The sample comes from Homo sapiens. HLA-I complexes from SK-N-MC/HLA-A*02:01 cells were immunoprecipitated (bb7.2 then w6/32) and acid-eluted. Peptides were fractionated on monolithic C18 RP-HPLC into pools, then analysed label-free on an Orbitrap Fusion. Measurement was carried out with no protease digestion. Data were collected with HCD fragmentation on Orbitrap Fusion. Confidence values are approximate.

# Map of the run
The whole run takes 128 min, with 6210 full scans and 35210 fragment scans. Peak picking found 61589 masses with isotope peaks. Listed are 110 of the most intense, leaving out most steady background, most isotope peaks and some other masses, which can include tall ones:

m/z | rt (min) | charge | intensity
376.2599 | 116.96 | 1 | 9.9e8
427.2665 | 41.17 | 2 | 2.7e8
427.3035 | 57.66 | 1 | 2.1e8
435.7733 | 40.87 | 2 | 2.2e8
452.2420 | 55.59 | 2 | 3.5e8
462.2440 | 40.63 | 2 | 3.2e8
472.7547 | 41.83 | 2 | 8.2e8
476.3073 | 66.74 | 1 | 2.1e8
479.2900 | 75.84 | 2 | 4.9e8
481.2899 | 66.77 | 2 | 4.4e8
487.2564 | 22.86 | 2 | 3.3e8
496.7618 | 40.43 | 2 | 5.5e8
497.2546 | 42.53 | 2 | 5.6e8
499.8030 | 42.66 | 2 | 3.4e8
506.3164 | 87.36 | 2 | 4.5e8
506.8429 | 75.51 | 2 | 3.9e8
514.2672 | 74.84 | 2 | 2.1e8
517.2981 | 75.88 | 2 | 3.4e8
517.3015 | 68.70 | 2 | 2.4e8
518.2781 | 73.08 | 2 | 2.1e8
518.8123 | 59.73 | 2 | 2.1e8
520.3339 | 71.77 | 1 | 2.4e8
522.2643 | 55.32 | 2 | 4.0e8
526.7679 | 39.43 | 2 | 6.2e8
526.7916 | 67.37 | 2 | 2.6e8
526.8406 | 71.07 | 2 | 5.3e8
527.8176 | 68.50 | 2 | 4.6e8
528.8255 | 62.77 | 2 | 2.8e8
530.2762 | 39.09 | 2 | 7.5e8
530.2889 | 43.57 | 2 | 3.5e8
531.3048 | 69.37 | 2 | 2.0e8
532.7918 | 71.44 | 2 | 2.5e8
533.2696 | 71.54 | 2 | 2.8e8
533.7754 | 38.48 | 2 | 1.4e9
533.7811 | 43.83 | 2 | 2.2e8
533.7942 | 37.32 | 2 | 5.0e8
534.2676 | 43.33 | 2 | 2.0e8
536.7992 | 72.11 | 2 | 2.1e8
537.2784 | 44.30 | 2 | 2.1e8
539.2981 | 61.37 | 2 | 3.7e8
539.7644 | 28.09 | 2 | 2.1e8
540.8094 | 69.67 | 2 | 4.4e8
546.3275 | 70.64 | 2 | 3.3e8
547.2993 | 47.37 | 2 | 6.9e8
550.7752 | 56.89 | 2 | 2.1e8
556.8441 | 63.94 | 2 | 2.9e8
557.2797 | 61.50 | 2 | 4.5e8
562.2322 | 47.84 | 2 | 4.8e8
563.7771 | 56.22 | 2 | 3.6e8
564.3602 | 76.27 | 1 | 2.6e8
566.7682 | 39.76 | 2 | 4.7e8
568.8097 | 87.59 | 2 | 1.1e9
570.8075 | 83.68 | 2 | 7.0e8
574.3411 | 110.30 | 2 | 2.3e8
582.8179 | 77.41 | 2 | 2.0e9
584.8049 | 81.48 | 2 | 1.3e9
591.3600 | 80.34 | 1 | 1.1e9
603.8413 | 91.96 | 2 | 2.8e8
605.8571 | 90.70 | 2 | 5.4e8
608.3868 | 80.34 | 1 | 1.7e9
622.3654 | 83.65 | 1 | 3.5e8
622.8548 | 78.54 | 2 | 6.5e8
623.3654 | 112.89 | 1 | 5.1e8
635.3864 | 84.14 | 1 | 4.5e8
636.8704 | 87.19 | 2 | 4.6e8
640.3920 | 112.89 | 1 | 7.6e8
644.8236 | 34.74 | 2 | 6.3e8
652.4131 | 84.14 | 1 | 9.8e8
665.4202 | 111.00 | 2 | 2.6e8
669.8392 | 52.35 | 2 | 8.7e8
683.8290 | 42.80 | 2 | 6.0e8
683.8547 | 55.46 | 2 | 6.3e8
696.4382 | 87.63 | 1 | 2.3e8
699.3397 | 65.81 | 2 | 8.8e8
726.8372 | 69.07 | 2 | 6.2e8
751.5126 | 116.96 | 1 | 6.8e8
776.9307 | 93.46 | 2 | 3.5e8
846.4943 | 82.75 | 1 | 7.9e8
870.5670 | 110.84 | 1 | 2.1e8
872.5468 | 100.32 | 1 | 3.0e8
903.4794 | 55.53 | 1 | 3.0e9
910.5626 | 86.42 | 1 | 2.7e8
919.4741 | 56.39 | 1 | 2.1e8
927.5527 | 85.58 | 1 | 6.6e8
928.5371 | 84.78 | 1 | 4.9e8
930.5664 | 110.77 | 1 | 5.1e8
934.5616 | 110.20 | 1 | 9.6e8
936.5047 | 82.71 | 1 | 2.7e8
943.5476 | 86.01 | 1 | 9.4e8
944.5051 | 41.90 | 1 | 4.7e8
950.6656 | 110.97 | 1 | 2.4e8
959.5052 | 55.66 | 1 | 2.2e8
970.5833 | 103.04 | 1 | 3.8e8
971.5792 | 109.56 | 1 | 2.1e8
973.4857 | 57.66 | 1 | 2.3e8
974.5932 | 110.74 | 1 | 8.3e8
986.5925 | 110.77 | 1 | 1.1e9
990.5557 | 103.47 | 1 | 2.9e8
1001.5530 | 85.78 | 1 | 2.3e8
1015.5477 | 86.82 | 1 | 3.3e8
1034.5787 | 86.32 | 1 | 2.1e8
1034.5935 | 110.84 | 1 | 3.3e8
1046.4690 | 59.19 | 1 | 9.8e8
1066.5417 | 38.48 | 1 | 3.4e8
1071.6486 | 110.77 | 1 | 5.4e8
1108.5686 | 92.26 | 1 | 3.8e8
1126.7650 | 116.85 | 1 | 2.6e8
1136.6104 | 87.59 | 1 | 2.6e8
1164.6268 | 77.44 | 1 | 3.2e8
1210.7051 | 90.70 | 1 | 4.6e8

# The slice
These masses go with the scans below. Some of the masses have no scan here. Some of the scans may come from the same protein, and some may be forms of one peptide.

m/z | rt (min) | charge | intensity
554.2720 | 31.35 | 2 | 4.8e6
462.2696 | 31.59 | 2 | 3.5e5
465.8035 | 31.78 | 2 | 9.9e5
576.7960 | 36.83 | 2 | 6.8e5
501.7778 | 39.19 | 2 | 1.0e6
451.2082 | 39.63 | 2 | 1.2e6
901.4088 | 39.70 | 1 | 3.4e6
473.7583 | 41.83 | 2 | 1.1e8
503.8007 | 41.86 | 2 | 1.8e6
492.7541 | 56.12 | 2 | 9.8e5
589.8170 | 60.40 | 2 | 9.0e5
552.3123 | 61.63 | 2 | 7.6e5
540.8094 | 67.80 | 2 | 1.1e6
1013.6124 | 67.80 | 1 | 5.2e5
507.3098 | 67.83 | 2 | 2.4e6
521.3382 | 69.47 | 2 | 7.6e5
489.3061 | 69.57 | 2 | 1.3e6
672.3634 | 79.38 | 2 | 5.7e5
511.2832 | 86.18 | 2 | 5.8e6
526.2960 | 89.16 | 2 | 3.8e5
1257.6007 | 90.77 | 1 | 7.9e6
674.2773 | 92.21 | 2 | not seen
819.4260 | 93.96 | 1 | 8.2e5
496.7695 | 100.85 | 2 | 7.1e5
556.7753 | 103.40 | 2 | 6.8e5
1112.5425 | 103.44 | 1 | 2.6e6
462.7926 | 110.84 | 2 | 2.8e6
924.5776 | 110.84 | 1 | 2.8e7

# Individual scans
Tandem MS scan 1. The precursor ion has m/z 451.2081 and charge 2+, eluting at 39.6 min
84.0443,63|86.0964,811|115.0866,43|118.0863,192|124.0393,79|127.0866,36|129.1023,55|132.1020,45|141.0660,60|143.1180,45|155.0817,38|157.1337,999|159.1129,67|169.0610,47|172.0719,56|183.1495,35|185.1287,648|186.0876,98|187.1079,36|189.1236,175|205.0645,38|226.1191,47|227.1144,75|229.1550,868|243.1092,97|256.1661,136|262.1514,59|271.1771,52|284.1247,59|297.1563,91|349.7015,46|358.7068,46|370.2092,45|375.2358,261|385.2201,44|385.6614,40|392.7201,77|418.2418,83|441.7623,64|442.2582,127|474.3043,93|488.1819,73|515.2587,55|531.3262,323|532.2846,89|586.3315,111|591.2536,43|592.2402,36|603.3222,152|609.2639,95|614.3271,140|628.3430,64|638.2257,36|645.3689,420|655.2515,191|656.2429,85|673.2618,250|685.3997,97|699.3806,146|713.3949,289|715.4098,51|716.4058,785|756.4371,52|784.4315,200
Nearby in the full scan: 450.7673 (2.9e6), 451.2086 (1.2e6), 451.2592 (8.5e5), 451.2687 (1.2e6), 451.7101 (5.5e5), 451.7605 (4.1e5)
Best match: GM(ox)GPEGQPL
Confidence in the match: firm, 98%
Source protein: Major vault protein (MVP, Q14764)
Interpreted peaks: 84.04: imm E-H2O; 86.10: imm L/I; 132.10: y1; 141.07: b2-CH4SO; 205.06: b2; 229.16: y2; 284.12: internal GPE; 488.18: b5; 609.26: b7-CH4SO; 655.25: b7-H2O; 673.26: b7
Further peaks fit a co-eluting peptide: ALANGVSRI [z=2] - 185.13: b2; 256.17: b3; 370.21: b4; 375.24: y3; 474.30: y4; 531.33: y5; 645.37: y6; 716.41: y7

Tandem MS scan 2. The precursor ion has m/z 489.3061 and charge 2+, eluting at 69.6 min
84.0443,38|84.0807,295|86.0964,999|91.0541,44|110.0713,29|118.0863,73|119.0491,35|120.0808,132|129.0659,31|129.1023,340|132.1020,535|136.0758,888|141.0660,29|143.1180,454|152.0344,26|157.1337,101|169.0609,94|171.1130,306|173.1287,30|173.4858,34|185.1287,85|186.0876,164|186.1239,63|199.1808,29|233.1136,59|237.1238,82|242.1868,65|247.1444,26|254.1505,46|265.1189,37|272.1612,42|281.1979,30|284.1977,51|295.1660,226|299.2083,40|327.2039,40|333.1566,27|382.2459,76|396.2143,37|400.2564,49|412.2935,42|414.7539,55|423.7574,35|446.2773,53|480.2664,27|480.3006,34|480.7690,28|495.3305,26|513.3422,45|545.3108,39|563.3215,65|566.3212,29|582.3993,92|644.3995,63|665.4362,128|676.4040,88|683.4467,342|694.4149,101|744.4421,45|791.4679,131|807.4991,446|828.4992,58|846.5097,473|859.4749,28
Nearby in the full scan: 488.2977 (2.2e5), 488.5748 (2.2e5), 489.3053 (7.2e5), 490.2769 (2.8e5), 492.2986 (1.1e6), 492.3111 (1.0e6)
Best match: AVIKGLTYL
Confidence in the match: firm, 99%
Source protein: Dual specificity mitogen-activated protein kinase kinase 1 (MAP2K1, Q02750)
Interpreted peaks: 84.08: imm K-NH3; 86.10: imm L/I; 132.10: y1; 136.08: imm Y; 143.12: a2; 171.11: b2; 186.12: internal KG; 237.12: internal TY-CO; 242.19: internal IK; 254.15: internal GLT-H2O; 265.12: internal TY; 272.16: internal GLT; 284.20: b3; 295.17: y2; 299.21: internal IKG; 396.21: y3; 400.26: internal KGLT; 412.29: b4; 414.75: b8-H2O++; 423.76: b8++; 480.30: parent-H2O++; 566.32: y5; 582.40: b6; 665.44: b7-H2O; 676.40: y6-H2O; 683.45: b7; 694.41: y6; 807.50: y7; 828.50: b8-H2O; 846.51: b8
Further peaks fit a co-eluting peptide: GQFGKILDV [z=2] - 118.09: y1; 186.09: b2; 233.11: y2; 333.16: b3; 644.40: y6; 744.44: b7; 791.47: y7; 859.47: b8

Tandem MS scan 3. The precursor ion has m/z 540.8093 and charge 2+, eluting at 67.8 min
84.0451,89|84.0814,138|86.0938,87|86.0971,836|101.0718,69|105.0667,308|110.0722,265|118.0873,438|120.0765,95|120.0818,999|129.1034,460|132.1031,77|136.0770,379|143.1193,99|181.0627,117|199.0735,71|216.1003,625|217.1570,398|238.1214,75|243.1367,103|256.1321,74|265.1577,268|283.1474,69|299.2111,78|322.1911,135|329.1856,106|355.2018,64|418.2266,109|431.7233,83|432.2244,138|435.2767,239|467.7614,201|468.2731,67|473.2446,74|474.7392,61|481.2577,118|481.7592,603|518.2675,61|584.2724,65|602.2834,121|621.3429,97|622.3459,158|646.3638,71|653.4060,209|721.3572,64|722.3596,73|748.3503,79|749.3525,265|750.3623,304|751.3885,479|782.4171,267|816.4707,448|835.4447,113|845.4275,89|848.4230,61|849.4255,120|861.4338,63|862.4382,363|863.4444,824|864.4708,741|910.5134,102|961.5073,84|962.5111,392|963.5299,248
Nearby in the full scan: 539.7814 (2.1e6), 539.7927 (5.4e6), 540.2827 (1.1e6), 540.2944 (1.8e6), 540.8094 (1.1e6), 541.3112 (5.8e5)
Best match: GLKPGTVYFV
Confidence in the match: firm, 99%
Source protein: Cytokine receptor-like factor 1 (CRLF1, O75462)
Interpreted peaks: 84.08: imm K-NH3; 86.10: imm L/I; 118.09: y1; 120.08: imm F; 136.08: imm Y; 143.12: a2; 238.12: internal PGT-H2O; 256.13: internal PGT; 265.16: y2; 299.21: b3; 355.20: internal PGTV; 435.28: b5-H2O; 518.27: internal PGTVY; 653.41: b7; 782.42: y7; 816.47: b8; 910.51: y8

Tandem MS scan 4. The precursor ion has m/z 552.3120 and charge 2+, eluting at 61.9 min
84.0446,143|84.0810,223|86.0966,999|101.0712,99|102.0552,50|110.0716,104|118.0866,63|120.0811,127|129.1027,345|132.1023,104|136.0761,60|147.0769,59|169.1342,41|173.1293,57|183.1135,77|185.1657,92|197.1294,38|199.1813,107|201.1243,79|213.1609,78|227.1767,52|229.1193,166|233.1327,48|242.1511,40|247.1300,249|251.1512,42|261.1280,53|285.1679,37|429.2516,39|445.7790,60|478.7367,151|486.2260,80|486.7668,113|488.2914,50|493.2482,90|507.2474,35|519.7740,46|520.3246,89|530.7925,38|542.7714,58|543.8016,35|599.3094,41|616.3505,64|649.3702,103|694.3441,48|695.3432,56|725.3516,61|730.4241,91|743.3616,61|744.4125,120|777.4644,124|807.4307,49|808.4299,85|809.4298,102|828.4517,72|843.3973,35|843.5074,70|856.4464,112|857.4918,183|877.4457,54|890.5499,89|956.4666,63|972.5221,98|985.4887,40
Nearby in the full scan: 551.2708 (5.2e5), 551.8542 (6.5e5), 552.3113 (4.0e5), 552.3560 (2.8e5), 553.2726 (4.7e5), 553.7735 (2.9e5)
Best match: KLM(ox)VQQIDL
Confidence in the match: firm, 99%
Source protein: Uncharacterized aarF domain-containing protein kinase 2 (ADCK2, Q7Z695)
Interpreted peaks: 84.04: imm Q-NH3; 84.08: imm K-NH3; 86.10: imm L/I; 101.07: imm Q; 132.10: y1; 229.12: y2-H2O; 247.13: y2; 429.25: b7++; 486.77: b8++; 488.29: b4; 543.80: parent-NH3++; 599.31: y5-NH3; 616.35: b5; 744.41: b6; 857.49: b7; 972.52: b8
Further peaks fit a co-eluting peptide: VLIKEFRVV [z=2] - 118.09: y1; 213.16: b2; 520.32: y4; 649.37: y5; 777.46: y6; 890.55: y7

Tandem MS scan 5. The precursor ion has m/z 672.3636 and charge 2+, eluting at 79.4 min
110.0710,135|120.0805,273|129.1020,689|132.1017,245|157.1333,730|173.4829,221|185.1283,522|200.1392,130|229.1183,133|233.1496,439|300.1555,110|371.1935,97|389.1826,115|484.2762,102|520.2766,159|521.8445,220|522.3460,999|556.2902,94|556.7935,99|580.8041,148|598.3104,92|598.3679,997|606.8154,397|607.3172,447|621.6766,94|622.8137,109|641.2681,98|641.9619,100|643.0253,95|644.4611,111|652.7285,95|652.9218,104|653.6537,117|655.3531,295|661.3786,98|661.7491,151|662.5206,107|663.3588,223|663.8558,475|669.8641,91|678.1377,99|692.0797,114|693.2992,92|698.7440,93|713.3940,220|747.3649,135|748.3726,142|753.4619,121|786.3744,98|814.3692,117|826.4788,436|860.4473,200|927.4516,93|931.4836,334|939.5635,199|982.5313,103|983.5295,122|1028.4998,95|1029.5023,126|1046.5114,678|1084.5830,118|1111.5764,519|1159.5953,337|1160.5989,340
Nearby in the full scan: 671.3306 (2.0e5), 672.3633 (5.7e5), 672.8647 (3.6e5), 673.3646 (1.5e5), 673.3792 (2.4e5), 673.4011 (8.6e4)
Best match: ALIDALRDNETL
Confidence in the match: firm, 99%
Source protein: Tropomodulin-3 (TMOD3, Q9NYL9)
Interpreted peaks: 132.10: y1; 157.13: a2; 185.13: b2; 229.12: internal ID; 233.15: y2; 300.16: internal IDA; 484.28: b5; 556.29: b10++; 556.79: b10++ iso1; 606.82: b11++; 607.32: b11++ iso1; 663.36: parent-H2O++; 747.36: y6; 753.46: b7; 860.45: y7; 931.48: y8; 982.53: b9; 983.53: b9 iso1; 1028.50: y9-H2O; 1046.51: y9; 1111.58: b10; 1159.60: y10; 1160.60: y10 iso1

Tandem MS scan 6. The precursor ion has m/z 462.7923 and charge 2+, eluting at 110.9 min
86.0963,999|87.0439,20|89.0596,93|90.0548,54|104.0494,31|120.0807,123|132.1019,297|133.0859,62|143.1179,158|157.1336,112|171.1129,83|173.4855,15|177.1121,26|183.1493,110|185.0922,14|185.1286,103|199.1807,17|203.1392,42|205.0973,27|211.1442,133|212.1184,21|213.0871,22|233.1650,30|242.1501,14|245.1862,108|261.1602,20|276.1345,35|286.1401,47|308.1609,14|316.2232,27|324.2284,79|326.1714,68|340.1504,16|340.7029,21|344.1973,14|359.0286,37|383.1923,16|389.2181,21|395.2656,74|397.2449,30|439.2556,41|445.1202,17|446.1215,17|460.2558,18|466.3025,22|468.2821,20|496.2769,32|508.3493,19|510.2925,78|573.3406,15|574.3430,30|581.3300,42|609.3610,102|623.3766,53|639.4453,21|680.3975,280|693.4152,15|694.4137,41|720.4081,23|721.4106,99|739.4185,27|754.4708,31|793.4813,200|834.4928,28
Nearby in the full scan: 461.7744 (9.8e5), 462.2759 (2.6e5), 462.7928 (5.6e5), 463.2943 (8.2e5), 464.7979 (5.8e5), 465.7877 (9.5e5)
Best match: AVDPLLALL
Confidence in the match: good, 90%
Other contenders: LPDLGLAII [speculative, 10%]
Source protein: Importin subunit alpha-1 (KPNA2, P52292)
Interpreted peaks for the leading candidate: 86.10: imm L/I; 132.10: y1; 143.12: a2; 157.13: internal LA-CO; 171.11: b2; 183.15: internal PL-CO; 185.09: internal DP-CO; 185.13: internal LA; 211.14: internal PL; 213.09: internal DP; 245.19: y2; 286.14: b3; 316.22: y3; 324.23: internal PLL; 326.17: internal DPL; 383.19: b4; 395.27: internal PLLA; 439.26: internal DPLL; 468.28: a5; 496.28: b5; 508.35: internal PLLAL; 609.36: b6; 639.45: y6; 680.40: b7; 754.47: y7; 793.48: b8

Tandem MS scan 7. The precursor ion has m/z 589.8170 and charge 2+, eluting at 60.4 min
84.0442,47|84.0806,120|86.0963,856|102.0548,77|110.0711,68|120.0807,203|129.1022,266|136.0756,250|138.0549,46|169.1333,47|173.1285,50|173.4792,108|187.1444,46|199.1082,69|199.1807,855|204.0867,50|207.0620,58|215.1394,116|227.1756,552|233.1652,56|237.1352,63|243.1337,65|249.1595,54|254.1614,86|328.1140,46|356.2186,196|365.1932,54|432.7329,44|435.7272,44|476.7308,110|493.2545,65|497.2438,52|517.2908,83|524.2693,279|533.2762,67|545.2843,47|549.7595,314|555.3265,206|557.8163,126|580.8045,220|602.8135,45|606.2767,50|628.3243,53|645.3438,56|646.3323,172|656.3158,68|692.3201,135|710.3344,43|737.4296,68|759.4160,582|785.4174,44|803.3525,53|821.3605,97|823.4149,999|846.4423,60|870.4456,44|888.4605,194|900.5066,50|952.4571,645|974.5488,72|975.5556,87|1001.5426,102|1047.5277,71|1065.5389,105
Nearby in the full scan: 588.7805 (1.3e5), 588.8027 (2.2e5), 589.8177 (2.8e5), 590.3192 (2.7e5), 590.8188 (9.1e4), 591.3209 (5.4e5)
Best match: LLEPRQYM(ox)L
Confidence in the match: firm, 99%
Source protein: F-box only protein 46 (FBXO46, Q6PJ61)
Interpreted peaks: 84.04: imm E-H2O; 86.10: imm L/I; 102.05: imm E; 136.08: imm Y; 199.18: a2; 215.14: y2-CH4SO; 227.18: b2; 243.13: internal LE; 254.16: internal PR; 356.22: b3; 476.73: y7++; 524.27: b8++; 533.28: y8++; 545.28: internal PRQY; 557.82: parent-CH4SO++; 580.80: parent-H2O++; 692.32: internal PRQYM(ox); 737.43: b6; 759.42: y6-CH4SO; 823.41: y6; 888.46: y7-CH4SO; 900.51: b7; 952.46: y7; 1001.54: y8-CH4SO; 1047.53: b8; 1065.54: y8

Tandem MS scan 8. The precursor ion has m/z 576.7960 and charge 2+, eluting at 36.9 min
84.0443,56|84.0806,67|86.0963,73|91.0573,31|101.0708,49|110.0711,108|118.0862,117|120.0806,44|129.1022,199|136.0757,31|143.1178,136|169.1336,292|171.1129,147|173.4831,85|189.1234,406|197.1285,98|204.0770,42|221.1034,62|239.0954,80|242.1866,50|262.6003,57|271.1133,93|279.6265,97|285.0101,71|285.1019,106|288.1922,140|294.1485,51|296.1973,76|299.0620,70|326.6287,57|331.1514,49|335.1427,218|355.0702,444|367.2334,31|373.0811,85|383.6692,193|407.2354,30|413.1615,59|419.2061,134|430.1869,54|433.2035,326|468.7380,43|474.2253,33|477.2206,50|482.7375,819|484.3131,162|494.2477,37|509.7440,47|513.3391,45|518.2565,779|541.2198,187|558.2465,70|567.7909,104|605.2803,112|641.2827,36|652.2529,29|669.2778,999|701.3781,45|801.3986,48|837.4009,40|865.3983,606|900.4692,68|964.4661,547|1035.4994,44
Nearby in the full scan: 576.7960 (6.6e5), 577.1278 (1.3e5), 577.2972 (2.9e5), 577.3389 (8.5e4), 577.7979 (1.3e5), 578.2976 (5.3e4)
Best match: HM(ox)QQQPVVAV
Confidence in the match: firm, 99%
Source protein: Intermembrane lipid transfer protein VPS13B (VPS13B, Q7Z7G8)
Interpreted peaks: 84.04: imm Q-NH3; 101.07: imm Q; 110.07: imm H; 118.09: y1; 169.13: internal PV-CO; 171.11: y2-H2O; 189.12: y2; 197.13: internal PV; 221.10: b2-CH4SO; 285.10: b2; 288.19: y3; 296.20: internal PVV; 326.63: b5-NH3++; 335.14: b5++; 367.23: internal PVVA; 383.67: b6++; 413.16: b3; 433.20: b7++; 474.23: b8-NH3++; 477.22: b4-CH4SO; 482.74: b8++; 484.31: y5; 509.74: b9-NH3++; 518.26: b9++; 541.22: b4; 567.79: parent-H2O++; 605.28: b5-CH4SO; 641.28: a5; 652.25: b5-NH3; 669.28: b5; 801.40: b7-CH4SO; 837.40: a7; 865.40: b7; 900.47: b8-CH4SO; 964.47: b8; 1035.50: b9

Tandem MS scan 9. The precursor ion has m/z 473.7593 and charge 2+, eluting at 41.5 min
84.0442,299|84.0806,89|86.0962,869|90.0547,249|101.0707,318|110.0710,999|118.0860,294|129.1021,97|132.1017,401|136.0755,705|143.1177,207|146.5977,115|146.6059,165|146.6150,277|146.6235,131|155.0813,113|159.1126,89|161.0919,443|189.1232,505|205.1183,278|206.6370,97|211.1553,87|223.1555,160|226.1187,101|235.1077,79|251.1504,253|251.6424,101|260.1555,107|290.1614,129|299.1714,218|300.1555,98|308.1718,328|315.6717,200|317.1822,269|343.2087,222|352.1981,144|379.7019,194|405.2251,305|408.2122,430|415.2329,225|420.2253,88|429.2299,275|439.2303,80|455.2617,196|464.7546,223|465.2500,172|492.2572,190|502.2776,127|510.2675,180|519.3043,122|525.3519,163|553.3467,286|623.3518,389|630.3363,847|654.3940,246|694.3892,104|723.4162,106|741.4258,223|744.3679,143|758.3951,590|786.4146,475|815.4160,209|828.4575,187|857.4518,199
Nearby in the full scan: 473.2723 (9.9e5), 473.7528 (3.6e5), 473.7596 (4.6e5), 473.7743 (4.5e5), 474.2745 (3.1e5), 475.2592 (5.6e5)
Best match: HLGPPQQGL
Confidence in the match: firm, 99%
Source protein: DNA ligase 1 (LIG1, P18858)
Interpreted peaks: 84.04: imm Q-NH3; 86.10: imm L/I; 101.07: imm Q; 110.07: imm H; 132.10: y1; 155.08: internal GP; 189.12: y2; 223.16: a2; 226.12: internal PQ; 251.15: b2; 251.64: b5++; 290.16: b3-H2O; 299.17: y3-H2O; 300.16: y3-NH3; 308.17: b3; 315.67: b6++; 317.18: y3; 379.70: b7++; 405.23: b4; 408.21: b8++; 464.75: parent-H2O++; 465.25: parent-NH3++; 502.28: b5; 630.34: b6; 758.40: b7; 815.42: b8
Further peaks fit a co-eluting peptide: TLHSAIYAA [z=2] - 90.05: y1; 161.09: y2; 352.20: b3; 439.23: b4; 510.27: b5; 623.35: b6; 786.41: b7; 857.45: b8

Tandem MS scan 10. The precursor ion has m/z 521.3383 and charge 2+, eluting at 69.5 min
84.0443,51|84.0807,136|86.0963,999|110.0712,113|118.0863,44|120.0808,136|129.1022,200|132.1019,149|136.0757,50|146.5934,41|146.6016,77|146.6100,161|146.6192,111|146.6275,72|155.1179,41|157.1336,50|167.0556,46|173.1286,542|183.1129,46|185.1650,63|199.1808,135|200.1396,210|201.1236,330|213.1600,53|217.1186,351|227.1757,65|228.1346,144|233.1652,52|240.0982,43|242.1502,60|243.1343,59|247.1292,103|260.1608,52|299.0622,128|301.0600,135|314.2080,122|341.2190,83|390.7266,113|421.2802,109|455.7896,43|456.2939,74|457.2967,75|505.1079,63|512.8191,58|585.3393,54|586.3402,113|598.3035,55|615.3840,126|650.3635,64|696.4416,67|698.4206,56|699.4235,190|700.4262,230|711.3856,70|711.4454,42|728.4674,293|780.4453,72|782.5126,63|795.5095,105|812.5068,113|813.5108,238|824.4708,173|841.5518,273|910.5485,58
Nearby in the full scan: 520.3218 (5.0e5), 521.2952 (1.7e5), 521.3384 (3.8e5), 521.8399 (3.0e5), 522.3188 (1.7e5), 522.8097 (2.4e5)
Best match: SLIIKVQQL
Confidence in the match: firm, 99%
Source protein: Intermembrane lipid transfer protein VPS13B (VPS13B, Q7Z7G8)
Interpreted peaks: 84.04: imm Q-NH3; 84.08: imm K-NH3; 86.10: imm L/I; 132.10: y1; 173.13: a2; 183.11: b2-H2O; 199.18: internal LI-CO; 201.12: b2; 227.18: internal LI; 242.15: y2-H2O; 243.13: y2-NH3; 260.16: y2; 314.21: b3; 421.28: y7++; 455.79: b8++; 512.82: parent-NH3++; 615.38: y5; 711.45: y6-NH3; 728.47: y6; 782.51: b7; 841.55: y7
Further peaks fit a co-eluting peptide: NLLIEPARI [z=2] - 228.13: b2; 341.22: b3; 456.29: y4; 585.34: y5; 698.42: y6

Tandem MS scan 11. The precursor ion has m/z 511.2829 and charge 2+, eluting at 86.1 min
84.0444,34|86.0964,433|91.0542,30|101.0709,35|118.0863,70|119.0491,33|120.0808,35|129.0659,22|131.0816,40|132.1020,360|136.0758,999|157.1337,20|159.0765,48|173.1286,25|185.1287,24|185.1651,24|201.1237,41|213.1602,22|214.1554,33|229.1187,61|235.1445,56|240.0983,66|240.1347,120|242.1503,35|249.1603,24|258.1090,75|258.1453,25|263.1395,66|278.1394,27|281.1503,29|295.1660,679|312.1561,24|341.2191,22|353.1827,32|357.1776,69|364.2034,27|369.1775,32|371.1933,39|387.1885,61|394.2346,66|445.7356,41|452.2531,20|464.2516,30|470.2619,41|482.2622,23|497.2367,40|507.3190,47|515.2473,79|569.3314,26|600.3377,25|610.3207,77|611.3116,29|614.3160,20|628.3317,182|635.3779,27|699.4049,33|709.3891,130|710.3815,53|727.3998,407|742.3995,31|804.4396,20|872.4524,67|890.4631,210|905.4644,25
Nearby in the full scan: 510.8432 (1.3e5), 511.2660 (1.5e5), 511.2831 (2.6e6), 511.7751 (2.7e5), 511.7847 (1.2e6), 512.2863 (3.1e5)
Best match: GTVEQIVYL
Confidence in the match: firm, 99%
Source protein: Importin subunit alpha-1 (KPNA2, P52292)
Interpreted peaks: 84.04: imm E-H2O; 86.10: imm L/I; 101.07: imm Q; 131.08: a2; 132.10: y1; 136.08: imm Y; 159.08: b2; 173.13: internal TV-CO; 185.17: internal IV-CO; 201.12: internal TV; 213.16: internal IV; 214.16: internal QI-CO; 229.12: internal VE; 235.14: internal VY-CO; 240.10: internal EQ-H2O; 240.13: b3-H2O; 242.15: internal QI; 258.11: internal EQ; 258.15: b3; 263.14: internal VY; 295.17: y2; 341.22: internal QIV; 353.18: internal EQI-H2O; 357.18: internal VEQ; 369.18: b4-H2O; 371.19: internal EQI; 387.19: b4; 394.23: y3; 470.26: internal VEQI; 497.24: b5-H2O; 507.32: y4; 515.25: b5; 600.34: a6; 610.32: b6-H2O; 628.33: b6; 635.38: y5; 699.40: a7; 709.39: b7-H2O; 727.40: b7; 872.45: b8-H2O; 890.46: b8

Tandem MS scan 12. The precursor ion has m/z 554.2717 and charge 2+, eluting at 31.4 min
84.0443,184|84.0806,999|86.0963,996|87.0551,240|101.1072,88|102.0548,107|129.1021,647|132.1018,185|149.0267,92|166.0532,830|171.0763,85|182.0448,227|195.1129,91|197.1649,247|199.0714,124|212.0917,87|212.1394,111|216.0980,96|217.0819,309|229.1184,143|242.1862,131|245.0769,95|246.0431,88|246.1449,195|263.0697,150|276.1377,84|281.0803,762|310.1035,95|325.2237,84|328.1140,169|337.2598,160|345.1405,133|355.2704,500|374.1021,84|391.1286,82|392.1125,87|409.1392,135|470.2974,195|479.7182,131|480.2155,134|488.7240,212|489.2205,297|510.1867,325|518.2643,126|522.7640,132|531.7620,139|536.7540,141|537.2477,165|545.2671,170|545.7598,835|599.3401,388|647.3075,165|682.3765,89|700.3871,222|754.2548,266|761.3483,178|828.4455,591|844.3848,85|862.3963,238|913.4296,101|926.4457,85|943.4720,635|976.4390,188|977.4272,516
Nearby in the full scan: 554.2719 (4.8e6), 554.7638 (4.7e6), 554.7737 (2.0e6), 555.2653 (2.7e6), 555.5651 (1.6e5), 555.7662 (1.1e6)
Best match: KM(ox)LEENTNI
Confidence in the match: firm, 99%
Source protein: Tropomodulin-3 (TMOD3, Q9NYL9)
Interpreted peaks: 84.04: imm E-H2O; 84.08: imm K-NH3; 86.10: imm L/I; 87.06: imm N; 101.11: a1; 102.05: imm E; 132.10: y1; 212.14: b2-CH4SO; 229.12: y2-NH3; 246.14: y2; 276.14: b2; 325.22: b3-CH4SO; 345.14: internal ENT; 479.72: b8-H2O++; 480.22: b8-NH3++; 488.72: b8++; 518.26: b4; 545.27: parent-H2O++; 545.76: parent-NH3++; 647.31: b5; 761.35: b6; 844.38: b7-H2O; 862.40: b7; 976.44: b8
Further peaks fit a co-eluting peptide: KLIDETQDM(ox) [z=2] - 166.05: y1; 242.19: b2; 281.08: y2; 355.27: b3; 409.14: y3; 470.30: b4; 510.19: y4; 599.34: b5; 700.39: b6; 754.25: y6; 828.45: b7; 943.47: b8

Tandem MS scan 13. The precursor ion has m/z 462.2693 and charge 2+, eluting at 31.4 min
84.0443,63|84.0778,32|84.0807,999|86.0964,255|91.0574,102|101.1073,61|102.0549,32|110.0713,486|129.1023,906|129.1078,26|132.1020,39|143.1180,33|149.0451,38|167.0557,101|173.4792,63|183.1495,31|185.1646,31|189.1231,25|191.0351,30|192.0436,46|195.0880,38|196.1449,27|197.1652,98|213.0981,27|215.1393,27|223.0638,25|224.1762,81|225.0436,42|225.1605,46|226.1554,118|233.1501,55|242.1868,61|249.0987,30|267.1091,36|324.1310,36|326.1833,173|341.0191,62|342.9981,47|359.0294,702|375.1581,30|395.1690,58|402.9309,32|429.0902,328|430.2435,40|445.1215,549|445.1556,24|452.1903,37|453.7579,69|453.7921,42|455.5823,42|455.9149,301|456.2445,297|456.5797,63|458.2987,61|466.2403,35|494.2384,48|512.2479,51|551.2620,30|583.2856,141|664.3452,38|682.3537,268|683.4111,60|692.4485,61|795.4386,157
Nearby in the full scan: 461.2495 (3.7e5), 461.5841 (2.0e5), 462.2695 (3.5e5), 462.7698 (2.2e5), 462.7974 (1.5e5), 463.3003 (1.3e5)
Best match: KLVAGEHGL
Confidence in the match: firm, 98%
Source protein: Nardilysin (NRDC, O43847)
Interpreted peaks: 84.04: imm E-H2O; 84.08: imm K-NH3; 86.10: imm L/I; 101.11: a1; 102.05: imm E; 110.07: imm H; 132.10: y1; 189.12: y2; 224.18: b2-H2O; 225.16: b2-NH3; 226.16: b5-H2O++; 242.19: b2; 324.13: internal GEH; 326.18: y3; 395.17: internal AGEH; 453.76: parent-NH3++; 494.24: y5-H2O; 512.25: y5; 583.29: y6; 664.35: y7-H2O; 682.35: y7; 795.44: y8

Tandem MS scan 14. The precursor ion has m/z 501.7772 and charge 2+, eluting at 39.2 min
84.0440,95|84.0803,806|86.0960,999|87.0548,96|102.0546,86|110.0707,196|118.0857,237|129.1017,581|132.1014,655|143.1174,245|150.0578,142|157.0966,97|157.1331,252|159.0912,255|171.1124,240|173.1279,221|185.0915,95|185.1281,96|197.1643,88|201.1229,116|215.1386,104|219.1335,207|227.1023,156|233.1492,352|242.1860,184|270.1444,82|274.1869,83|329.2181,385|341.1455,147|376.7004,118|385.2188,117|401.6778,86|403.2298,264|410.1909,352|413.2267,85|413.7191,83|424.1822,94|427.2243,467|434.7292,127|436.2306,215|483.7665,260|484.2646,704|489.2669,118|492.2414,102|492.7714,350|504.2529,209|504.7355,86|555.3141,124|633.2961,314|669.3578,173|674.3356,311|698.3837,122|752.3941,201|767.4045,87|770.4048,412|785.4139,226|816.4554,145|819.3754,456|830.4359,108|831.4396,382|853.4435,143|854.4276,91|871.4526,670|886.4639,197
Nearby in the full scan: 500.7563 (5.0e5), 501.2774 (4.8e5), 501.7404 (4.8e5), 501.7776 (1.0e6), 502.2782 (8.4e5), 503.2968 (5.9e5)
Best match: KLSPENTTL
Confidence in the match: firm, 99%
Source protein: DNA excision repair protein ERCC-6-like 2 (ERCC6L2, Q5T890)
Interpreted peaks: 84.04: imm E-H2O; 84.08: imm K-NH3; 86.10: imm L/I; 87.05: imm N; 102.05: imm E; 132.10: y1; 215.14: y2-H2O; 233.15: y2; 242.19: b2; 329.22: b3; 341.15: internal PEN; 376.70: b7-H2O++; 427.22: b8-H2O++; 436.23: b8++; 492.77: parent-H2O++; 555.31: b5; 669.36: b6; 674.34: y6; 752.39: b7-H2O; 770.40: b7; 853.44: b8-H2O; 854.43: b8-NH3; 871.45: b8

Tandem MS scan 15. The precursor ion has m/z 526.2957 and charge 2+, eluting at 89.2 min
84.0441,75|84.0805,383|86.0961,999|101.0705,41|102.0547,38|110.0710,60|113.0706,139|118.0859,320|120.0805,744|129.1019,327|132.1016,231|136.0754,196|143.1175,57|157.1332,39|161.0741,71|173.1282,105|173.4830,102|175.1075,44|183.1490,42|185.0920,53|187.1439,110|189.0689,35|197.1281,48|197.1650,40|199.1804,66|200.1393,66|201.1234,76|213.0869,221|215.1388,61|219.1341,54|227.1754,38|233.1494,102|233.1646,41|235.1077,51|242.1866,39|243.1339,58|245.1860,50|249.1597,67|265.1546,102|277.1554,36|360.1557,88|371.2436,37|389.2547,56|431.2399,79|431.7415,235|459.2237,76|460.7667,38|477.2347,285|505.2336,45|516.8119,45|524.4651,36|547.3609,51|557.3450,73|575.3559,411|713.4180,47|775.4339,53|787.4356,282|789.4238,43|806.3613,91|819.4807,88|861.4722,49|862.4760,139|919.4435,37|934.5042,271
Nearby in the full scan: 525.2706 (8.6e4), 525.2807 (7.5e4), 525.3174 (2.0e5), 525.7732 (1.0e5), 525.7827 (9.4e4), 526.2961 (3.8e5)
Best match: KLFSVPDFV
Confidence in the match: firm, 99%
Source protein: Major vault protein (MVP, Q14764)
Interpreted peaks: 84.08: imm K-NH3; 86.10: imm L/I; 118.09: y1; 120.08: imm F; 185.09: internal PD-CO; 197.13: internal VP; 213.09: internal PD; 235.11: internal FS; 242.19: b2; 265.15: y2; 360.16: internal PDF; 371.24: b3-H2O; 389.25: b3; 459.22: y4-H2O; 477.23: y4; 547.36: a5; 557.35: b5-H2O; 575.36: b5; 787.44: b7; 934.50: b8

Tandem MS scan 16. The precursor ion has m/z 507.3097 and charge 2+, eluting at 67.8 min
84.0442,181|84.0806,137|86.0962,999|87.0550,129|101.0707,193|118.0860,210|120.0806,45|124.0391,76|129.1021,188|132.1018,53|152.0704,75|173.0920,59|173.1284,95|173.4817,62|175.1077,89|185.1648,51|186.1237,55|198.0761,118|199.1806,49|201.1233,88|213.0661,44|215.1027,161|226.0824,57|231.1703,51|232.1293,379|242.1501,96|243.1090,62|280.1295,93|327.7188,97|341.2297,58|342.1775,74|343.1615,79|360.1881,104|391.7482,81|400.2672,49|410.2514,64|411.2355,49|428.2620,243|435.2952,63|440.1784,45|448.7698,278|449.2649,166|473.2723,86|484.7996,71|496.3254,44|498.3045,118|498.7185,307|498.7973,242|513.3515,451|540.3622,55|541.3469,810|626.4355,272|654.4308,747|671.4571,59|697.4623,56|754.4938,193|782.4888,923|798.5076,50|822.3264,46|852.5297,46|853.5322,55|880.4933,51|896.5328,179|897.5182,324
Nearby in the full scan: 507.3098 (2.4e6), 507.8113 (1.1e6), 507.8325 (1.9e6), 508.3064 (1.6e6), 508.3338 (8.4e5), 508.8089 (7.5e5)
Best match: RALSILQNV
Confidence in the match: firm, 99%
Source protein: Tetratricopeptide repeat protein 21B (TTC21B, Q7Z4L5)
Interpreted peaks: 84.04: imm Q-NH3; 86.10: imm L/I; 87.06: imm N; 101.07: imm Q; 118.09: y1; 173.13: internal LS-CO; 201.12: internal LS; 215.10: y2-NH3; 232.13: y2; 242.15: internal LQ; 243.11: internal QN; 327.72: b6++; 341.23: b3; 342.18: y3-H2O; 343.16: y3-NH3; 360.19: y3; 391.75: b7++; 400.27: a4; 410.25: b4-H2O; 411.24: b4-NH3; 428.26: b4; 448.77: b8++; 473.27: y4; 498.30: parent-H2O++; 498.80: parent-NH3++; 513.35: a5; 541.35: b5; 626.44: a6; 654.43: b6; 754.49: a7; 782.49: b7; 896.53: b8

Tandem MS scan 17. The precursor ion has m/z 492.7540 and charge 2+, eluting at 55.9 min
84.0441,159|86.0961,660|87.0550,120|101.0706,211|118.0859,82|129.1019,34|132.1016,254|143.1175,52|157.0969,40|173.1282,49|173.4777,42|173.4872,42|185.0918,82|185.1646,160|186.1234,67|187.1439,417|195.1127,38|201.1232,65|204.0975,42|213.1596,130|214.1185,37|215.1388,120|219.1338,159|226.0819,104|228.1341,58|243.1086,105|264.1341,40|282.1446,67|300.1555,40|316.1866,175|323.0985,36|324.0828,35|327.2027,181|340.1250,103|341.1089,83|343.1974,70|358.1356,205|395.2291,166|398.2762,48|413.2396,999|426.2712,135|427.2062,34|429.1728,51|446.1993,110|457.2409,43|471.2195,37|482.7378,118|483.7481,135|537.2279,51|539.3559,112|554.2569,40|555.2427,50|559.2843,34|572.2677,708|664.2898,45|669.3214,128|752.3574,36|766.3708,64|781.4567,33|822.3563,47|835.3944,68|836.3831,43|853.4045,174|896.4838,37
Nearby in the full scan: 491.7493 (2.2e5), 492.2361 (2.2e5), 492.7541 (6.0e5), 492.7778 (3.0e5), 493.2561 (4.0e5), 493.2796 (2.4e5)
Best match: TLQNDPPSL
Confidence in the match: firm, 99%
Source protein: Serine/threonine-protein kinase OSR1 (OXSR1, O95747)
Interpreted peaks: 84.04: imm Q-NH3; 86.10: imm L/I; 87.06: imm N; 101.07: imm Q; 132.10: y1; 157.10: internal PS-CO; 185.09: internal PS; 187.14: a2; 195.11: internal PP; 201.12: y2-H2O; 215.14: b2; 219.13: y2; 243.11: internal QN; 264.13: internal PPS-H2O; 282.14: internal PPS; 316.19: y3; 343.20: b3; 358.14: internal QND; 395.23: y4-H2O; 413.24: y4; 457.24: b4; 471.22: internal LQND; 483.75: parent-H2O++; 554.26: b5-H2O; 555.24: b5-NH3; 572.27: b5; 669.32: b6; 752.36: y7-H2O; 766.37: b7; 835.39: b8-H2O; 836.38: b8-NH3; 853.40: b8

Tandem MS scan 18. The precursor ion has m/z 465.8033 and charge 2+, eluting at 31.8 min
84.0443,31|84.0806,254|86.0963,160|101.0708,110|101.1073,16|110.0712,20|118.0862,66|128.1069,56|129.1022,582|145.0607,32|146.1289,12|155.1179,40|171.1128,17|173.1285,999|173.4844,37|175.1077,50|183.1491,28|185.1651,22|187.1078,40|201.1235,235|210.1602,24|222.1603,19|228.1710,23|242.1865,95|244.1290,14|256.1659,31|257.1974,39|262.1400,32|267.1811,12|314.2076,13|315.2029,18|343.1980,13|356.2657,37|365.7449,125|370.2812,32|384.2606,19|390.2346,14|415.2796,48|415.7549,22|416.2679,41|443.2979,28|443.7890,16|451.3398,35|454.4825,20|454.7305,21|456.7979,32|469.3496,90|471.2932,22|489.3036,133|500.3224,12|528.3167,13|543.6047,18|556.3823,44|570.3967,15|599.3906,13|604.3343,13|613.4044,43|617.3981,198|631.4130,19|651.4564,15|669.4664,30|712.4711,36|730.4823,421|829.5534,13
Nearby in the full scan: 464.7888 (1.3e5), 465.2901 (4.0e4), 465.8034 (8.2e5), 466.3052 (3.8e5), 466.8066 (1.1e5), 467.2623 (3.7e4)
Best match: TVLKKVSGV
Confidence in the match: firm, 99%
Source protein: tRNA (guanine-N(7)-)-methyltransferase non-catalytic subunit WDR4 (WDR4, P57081)
Interpreted peaks: 84.08: imm K-NH3; 86.10: imm L/I; 101.11: imm K; 118.09: y1; 145.06: internal SG; 173.13: a2; 175.11: y2; 187.11: internal VS; 201.12: b2; 228.17: internal KV; 242.19: internal LK; 244.13: y3-H2O; 257.20: internal KK; 262.14: y3; 314.21: b3; 315.20: internal KVS; 343.20: y4-H2O; 356.27: internal KKV; 365.74: y7++; 370.28: internal LKK; 415.28: y8++; 443.30: internal KKVS; 456.80: parent-H2O++; 469.35: internal VLKK; 471.29: y5-H2O; 489.30: y5; 570.40: b5; 599.39: y6-H2O; 617.40: y6; 651.46: b6-H2O; 669.47: b6; 712.47: y7-H2O; 730.48: y7; 829.55: y8

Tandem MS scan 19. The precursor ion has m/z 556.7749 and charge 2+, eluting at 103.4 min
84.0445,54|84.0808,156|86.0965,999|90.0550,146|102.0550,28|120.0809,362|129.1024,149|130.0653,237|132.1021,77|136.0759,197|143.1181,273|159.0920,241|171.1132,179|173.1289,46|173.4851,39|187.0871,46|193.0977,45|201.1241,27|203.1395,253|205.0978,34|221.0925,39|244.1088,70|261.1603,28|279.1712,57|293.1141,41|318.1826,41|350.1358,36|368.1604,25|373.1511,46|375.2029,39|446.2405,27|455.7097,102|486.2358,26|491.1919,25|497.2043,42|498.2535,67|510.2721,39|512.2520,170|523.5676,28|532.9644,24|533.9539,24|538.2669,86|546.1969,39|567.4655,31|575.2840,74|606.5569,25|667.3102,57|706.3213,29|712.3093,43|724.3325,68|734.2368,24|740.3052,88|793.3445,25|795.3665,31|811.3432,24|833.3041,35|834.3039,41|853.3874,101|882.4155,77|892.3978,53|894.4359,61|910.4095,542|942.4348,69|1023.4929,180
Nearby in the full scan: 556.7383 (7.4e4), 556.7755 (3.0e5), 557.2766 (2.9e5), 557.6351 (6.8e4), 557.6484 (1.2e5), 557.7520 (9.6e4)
Best match: AVFGYEGWLA
Confidence in the match: firm, 99%
Source protein: Non-selective voltage-gated ion channel VDAC2 (VDAC2, P45880)
Interpreted peaks: 84.04: imm E-H2O; 86.10: imm L/I; 90.06: y1; 102.06: imm E; 120.08: imm F; 136.08: imm Y; 143.12: a2; 159.09: imm W; 171.11: b2; 193.10: internal GY-CO; 203.14: y2; 205.10: internal FG; 221.09: internal GY; 244.11: internal GW; 293.11: internal YE; 318.18: b3; 350.14: internal GYE; 368.16: internal FGY; 373.15: internal EGW; 375.20: b4; 446.24: y4; 486.24: internal EGWL; 497.20: internal FGYE; 510.27: a5; 538.27: b5; 575.28: y5; 667.31: b6; 706.32: b7-H2O; 724.33: b7; 795.37: y7; 882.42: a8; 892.40: b8-H2O; 910.41: b8; 942.43: y8; 1023.49: b9

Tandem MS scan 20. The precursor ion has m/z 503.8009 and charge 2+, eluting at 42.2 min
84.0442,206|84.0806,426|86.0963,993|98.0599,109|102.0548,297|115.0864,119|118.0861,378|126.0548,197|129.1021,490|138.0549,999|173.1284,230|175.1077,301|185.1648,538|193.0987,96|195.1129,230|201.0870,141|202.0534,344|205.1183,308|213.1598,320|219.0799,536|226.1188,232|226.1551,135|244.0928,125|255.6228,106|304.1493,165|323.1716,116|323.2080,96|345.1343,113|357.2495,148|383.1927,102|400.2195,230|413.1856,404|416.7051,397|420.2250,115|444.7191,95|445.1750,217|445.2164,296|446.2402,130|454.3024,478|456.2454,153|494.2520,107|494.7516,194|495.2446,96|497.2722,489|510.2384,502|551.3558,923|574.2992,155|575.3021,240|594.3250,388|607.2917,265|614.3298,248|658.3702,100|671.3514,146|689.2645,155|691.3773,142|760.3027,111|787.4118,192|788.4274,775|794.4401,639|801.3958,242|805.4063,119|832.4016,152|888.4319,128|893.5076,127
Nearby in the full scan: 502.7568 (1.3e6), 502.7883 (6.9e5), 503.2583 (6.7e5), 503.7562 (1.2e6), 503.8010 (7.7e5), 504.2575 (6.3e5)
Best match: IVNEPPPKL
Confidence in the match: firm, 99%
Source protein: Dual specificity mitogen-activated protein kinase kinase 1 (MAP2K1, Q02750) (or a close relative)
Interpreted peaks: 84.04: imm E-H2O; 84.08: imm K-NH3; 86.10: imm L/I; 102.05: imm E; 185.16: a2; 213.16: b2; 323.21: internal PPK; 357.25: y3; 454.30: y4; 456.25: b4; 551.36: y5; 794.44: y7; 893.51: y8
Further peaks fit a co-eluting peptide: AM(ox)PPPPPQGV [z=2] - 118.09: y1; 175.11: y2; 219.08: b2; 400.22: y4; 413.19: b4; 497.27: y5; 510.24: b5; 594.33: y6; 607.29: b6; 691.38: y7; 788.43: y8; 832.40: b8

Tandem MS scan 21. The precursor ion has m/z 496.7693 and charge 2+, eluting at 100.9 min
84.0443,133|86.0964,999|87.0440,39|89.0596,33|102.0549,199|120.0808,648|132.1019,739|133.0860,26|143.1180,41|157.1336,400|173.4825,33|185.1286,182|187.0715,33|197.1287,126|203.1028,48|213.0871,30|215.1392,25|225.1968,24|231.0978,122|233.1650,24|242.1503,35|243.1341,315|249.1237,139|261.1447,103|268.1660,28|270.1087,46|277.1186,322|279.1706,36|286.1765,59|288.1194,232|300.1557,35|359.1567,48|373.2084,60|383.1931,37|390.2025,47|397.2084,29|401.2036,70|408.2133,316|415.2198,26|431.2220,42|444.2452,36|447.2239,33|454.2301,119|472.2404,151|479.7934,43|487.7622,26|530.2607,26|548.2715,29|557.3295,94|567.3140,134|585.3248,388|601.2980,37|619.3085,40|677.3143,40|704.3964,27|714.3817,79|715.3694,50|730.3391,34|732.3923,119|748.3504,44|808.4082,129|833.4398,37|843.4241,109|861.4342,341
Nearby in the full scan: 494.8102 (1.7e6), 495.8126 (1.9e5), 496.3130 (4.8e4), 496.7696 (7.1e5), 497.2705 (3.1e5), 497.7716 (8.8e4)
Best match: AITEGIFEL
Confidence in the match: firm, 99%
Source protein: Intermembrane lipid transfer protein VPS13B (VPS13B, Q7Z7G8)
Interpreted peaks: 84.04: imm E-H2O; 86.10: imm L/I; 102.05: imm E; 120.08: imm F; 132.10: y1; 157.13: a2; 185.13: b2; 187.07: internal EG; 197.13: internal IT-H2O; 203.10: internal TE-CO; 213.09: internal TE-H2O; 215.14: internal IT; 231.10: internal TE; 243.13: y2-H2O; 249.12: internal FE-CO; 261.14: y2; 268.17: b3-H2O; 270.11: internal TEG-H2O; 277.12: internal FE; 286.18: b3; 288.12: internal TEG; 300.16: internal EGI; 390.20: y3-H2O; 397.21: b4-H2O; 401.20: internal ITEG; 408.21: y3; 415.22: b4; 444.25: a5; 447.22: internal EGIF; 454.23: b5-H2O; 472.24: b5; 487.76: parent-H2O++; 557.33: a6; 567.31: b6-H2O; 585.32: b6; 704.40: a7; 714.38: b7-H2O; 732.39: b7; 808.41: y7; 833.44: a8; 843.42: b8-H2O; 861.43: b8

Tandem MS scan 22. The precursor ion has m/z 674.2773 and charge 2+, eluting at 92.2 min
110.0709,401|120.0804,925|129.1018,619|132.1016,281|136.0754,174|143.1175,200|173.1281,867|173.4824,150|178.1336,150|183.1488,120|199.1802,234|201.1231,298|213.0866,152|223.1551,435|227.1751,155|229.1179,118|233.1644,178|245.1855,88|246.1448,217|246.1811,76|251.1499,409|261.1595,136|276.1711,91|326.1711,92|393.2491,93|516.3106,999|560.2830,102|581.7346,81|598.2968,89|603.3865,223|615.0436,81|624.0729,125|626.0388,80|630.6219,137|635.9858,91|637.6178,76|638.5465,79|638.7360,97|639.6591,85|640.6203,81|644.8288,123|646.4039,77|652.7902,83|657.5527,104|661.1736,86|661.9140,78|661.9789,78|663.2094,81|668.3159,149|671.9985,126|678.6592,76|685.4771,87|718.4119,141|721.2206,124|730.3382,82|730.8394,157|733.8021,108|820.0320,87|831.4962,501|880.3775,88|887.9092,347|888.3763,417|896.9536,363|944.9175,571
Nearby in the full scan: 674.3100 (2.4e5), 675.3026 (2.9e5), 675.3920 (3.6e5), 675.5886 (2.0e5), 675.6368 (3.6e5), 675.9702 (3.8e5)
Best match: none found

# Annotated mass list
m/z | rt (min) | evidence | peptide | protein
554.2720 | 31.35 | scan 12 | KM(ox)LEENTNI | TMOD3
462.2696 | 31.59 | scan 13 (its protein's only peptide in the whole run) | KLVAGEHGL | NRDC (rests on one peptide)
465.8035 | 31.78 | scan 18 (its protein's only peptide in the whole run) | TVLKKVSGV | WDR4 (rests on one peptide)
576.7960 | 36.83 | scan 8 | HM(ox)QQQPVVAV | VPS13B
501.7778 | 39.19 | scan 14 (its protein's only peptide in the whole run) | KLSPENTTL | ERCC6L2 (rests on one peptide)
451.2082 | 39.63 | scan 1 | GM(ox)GPEGQPL | MVP
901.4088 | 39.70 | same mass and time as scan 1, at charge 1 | GM(ox)GPEGQPL | MVP
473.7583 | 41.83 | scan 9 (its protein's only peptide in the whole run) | HLGPPQQGL | LIG1 (rests on one peptide)
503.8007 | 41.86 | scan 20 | IVNEPPPKL | MAP2K1 (or a close relative)
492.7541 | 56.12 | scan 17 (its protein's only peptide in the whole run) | TLQNDPPSL | OXSR1 (rests on one peptide)
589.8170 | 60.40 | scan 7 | LLEPRQYM(ox)L | FBXO46
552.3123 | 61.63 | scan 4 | KLM(ox)VQQIDL | ADCK2
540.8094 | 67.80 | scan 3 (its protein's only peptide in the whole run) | GLKPGTVYFV | CRLF1 (rests on one peptide)
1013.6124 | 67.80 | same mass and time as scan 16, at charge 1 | RALSILQNV | TTC21B
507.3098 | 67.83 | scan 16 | RALSILQNV | TTC21B
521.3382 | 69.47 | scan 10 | SLIIKVQQL | VPS13B
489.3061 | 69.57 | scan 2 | AVIKGLTYL | MAP2K1
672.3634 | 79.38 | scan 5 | ALIDALRDNETL | TMOD3
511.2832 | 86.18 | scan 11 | GTVEQIVYL | KPNA2
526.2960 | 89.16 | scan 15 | KLFSVPDFV | MVP
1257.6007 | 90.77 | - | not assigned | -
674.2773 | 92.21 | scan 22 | not assigned | -
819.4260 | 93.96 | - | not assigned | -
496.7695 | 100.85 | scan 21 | AITEGIFEL | VPS13B
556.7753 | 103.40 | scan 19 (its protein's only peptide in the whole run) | AVFGYEGWLA | VDAC2 (rests on one peptide)
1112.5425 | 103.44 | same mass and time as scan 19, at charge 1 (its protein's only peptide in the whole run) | AVFGYEGWLA | VDAC2 (rests on one peptide)
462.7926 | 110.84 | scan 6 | AVDPLLALL | KPNA2
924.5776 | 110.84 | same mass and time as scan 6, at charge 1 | AVDPLLALL | KPNA2

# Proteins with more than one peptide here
- Scans 1 and 15: 2 peptides of Major vault protein (MVP, Q14764). These scans cover residues 560-568 and 850-858 of its 893 residues.
- Scans 2 and 20: 2 peptides of Dual specificity mitogen-activated protein kinase kinase 1 (MAP2K1, Q02750). These scans cover residues 172-180 and 317-325 of its 393 residues. 1 of the peptides could also come from a close relative.
- Scans 5 and 12: 2 peptides of Tropomodulin-3 (TMOD3, Q9NYL9). These scans cover residues 274-285 and 307-315 of its 352 residues.
- Scans 6 and 11: 2 peptides of Importin subunit alpha-1 (KPNA2, P52292). These scans cover residues 205-213 and 408-416 of its 529 residues.
- Scans 8, 10 and 21: 3 peptides of Intermembrane lipid transfer protein VPS13B (VPS13B, Q7Z7G8). These scans cover residues 785-793, 975-984 and 2710-2718 of its 4022 residues.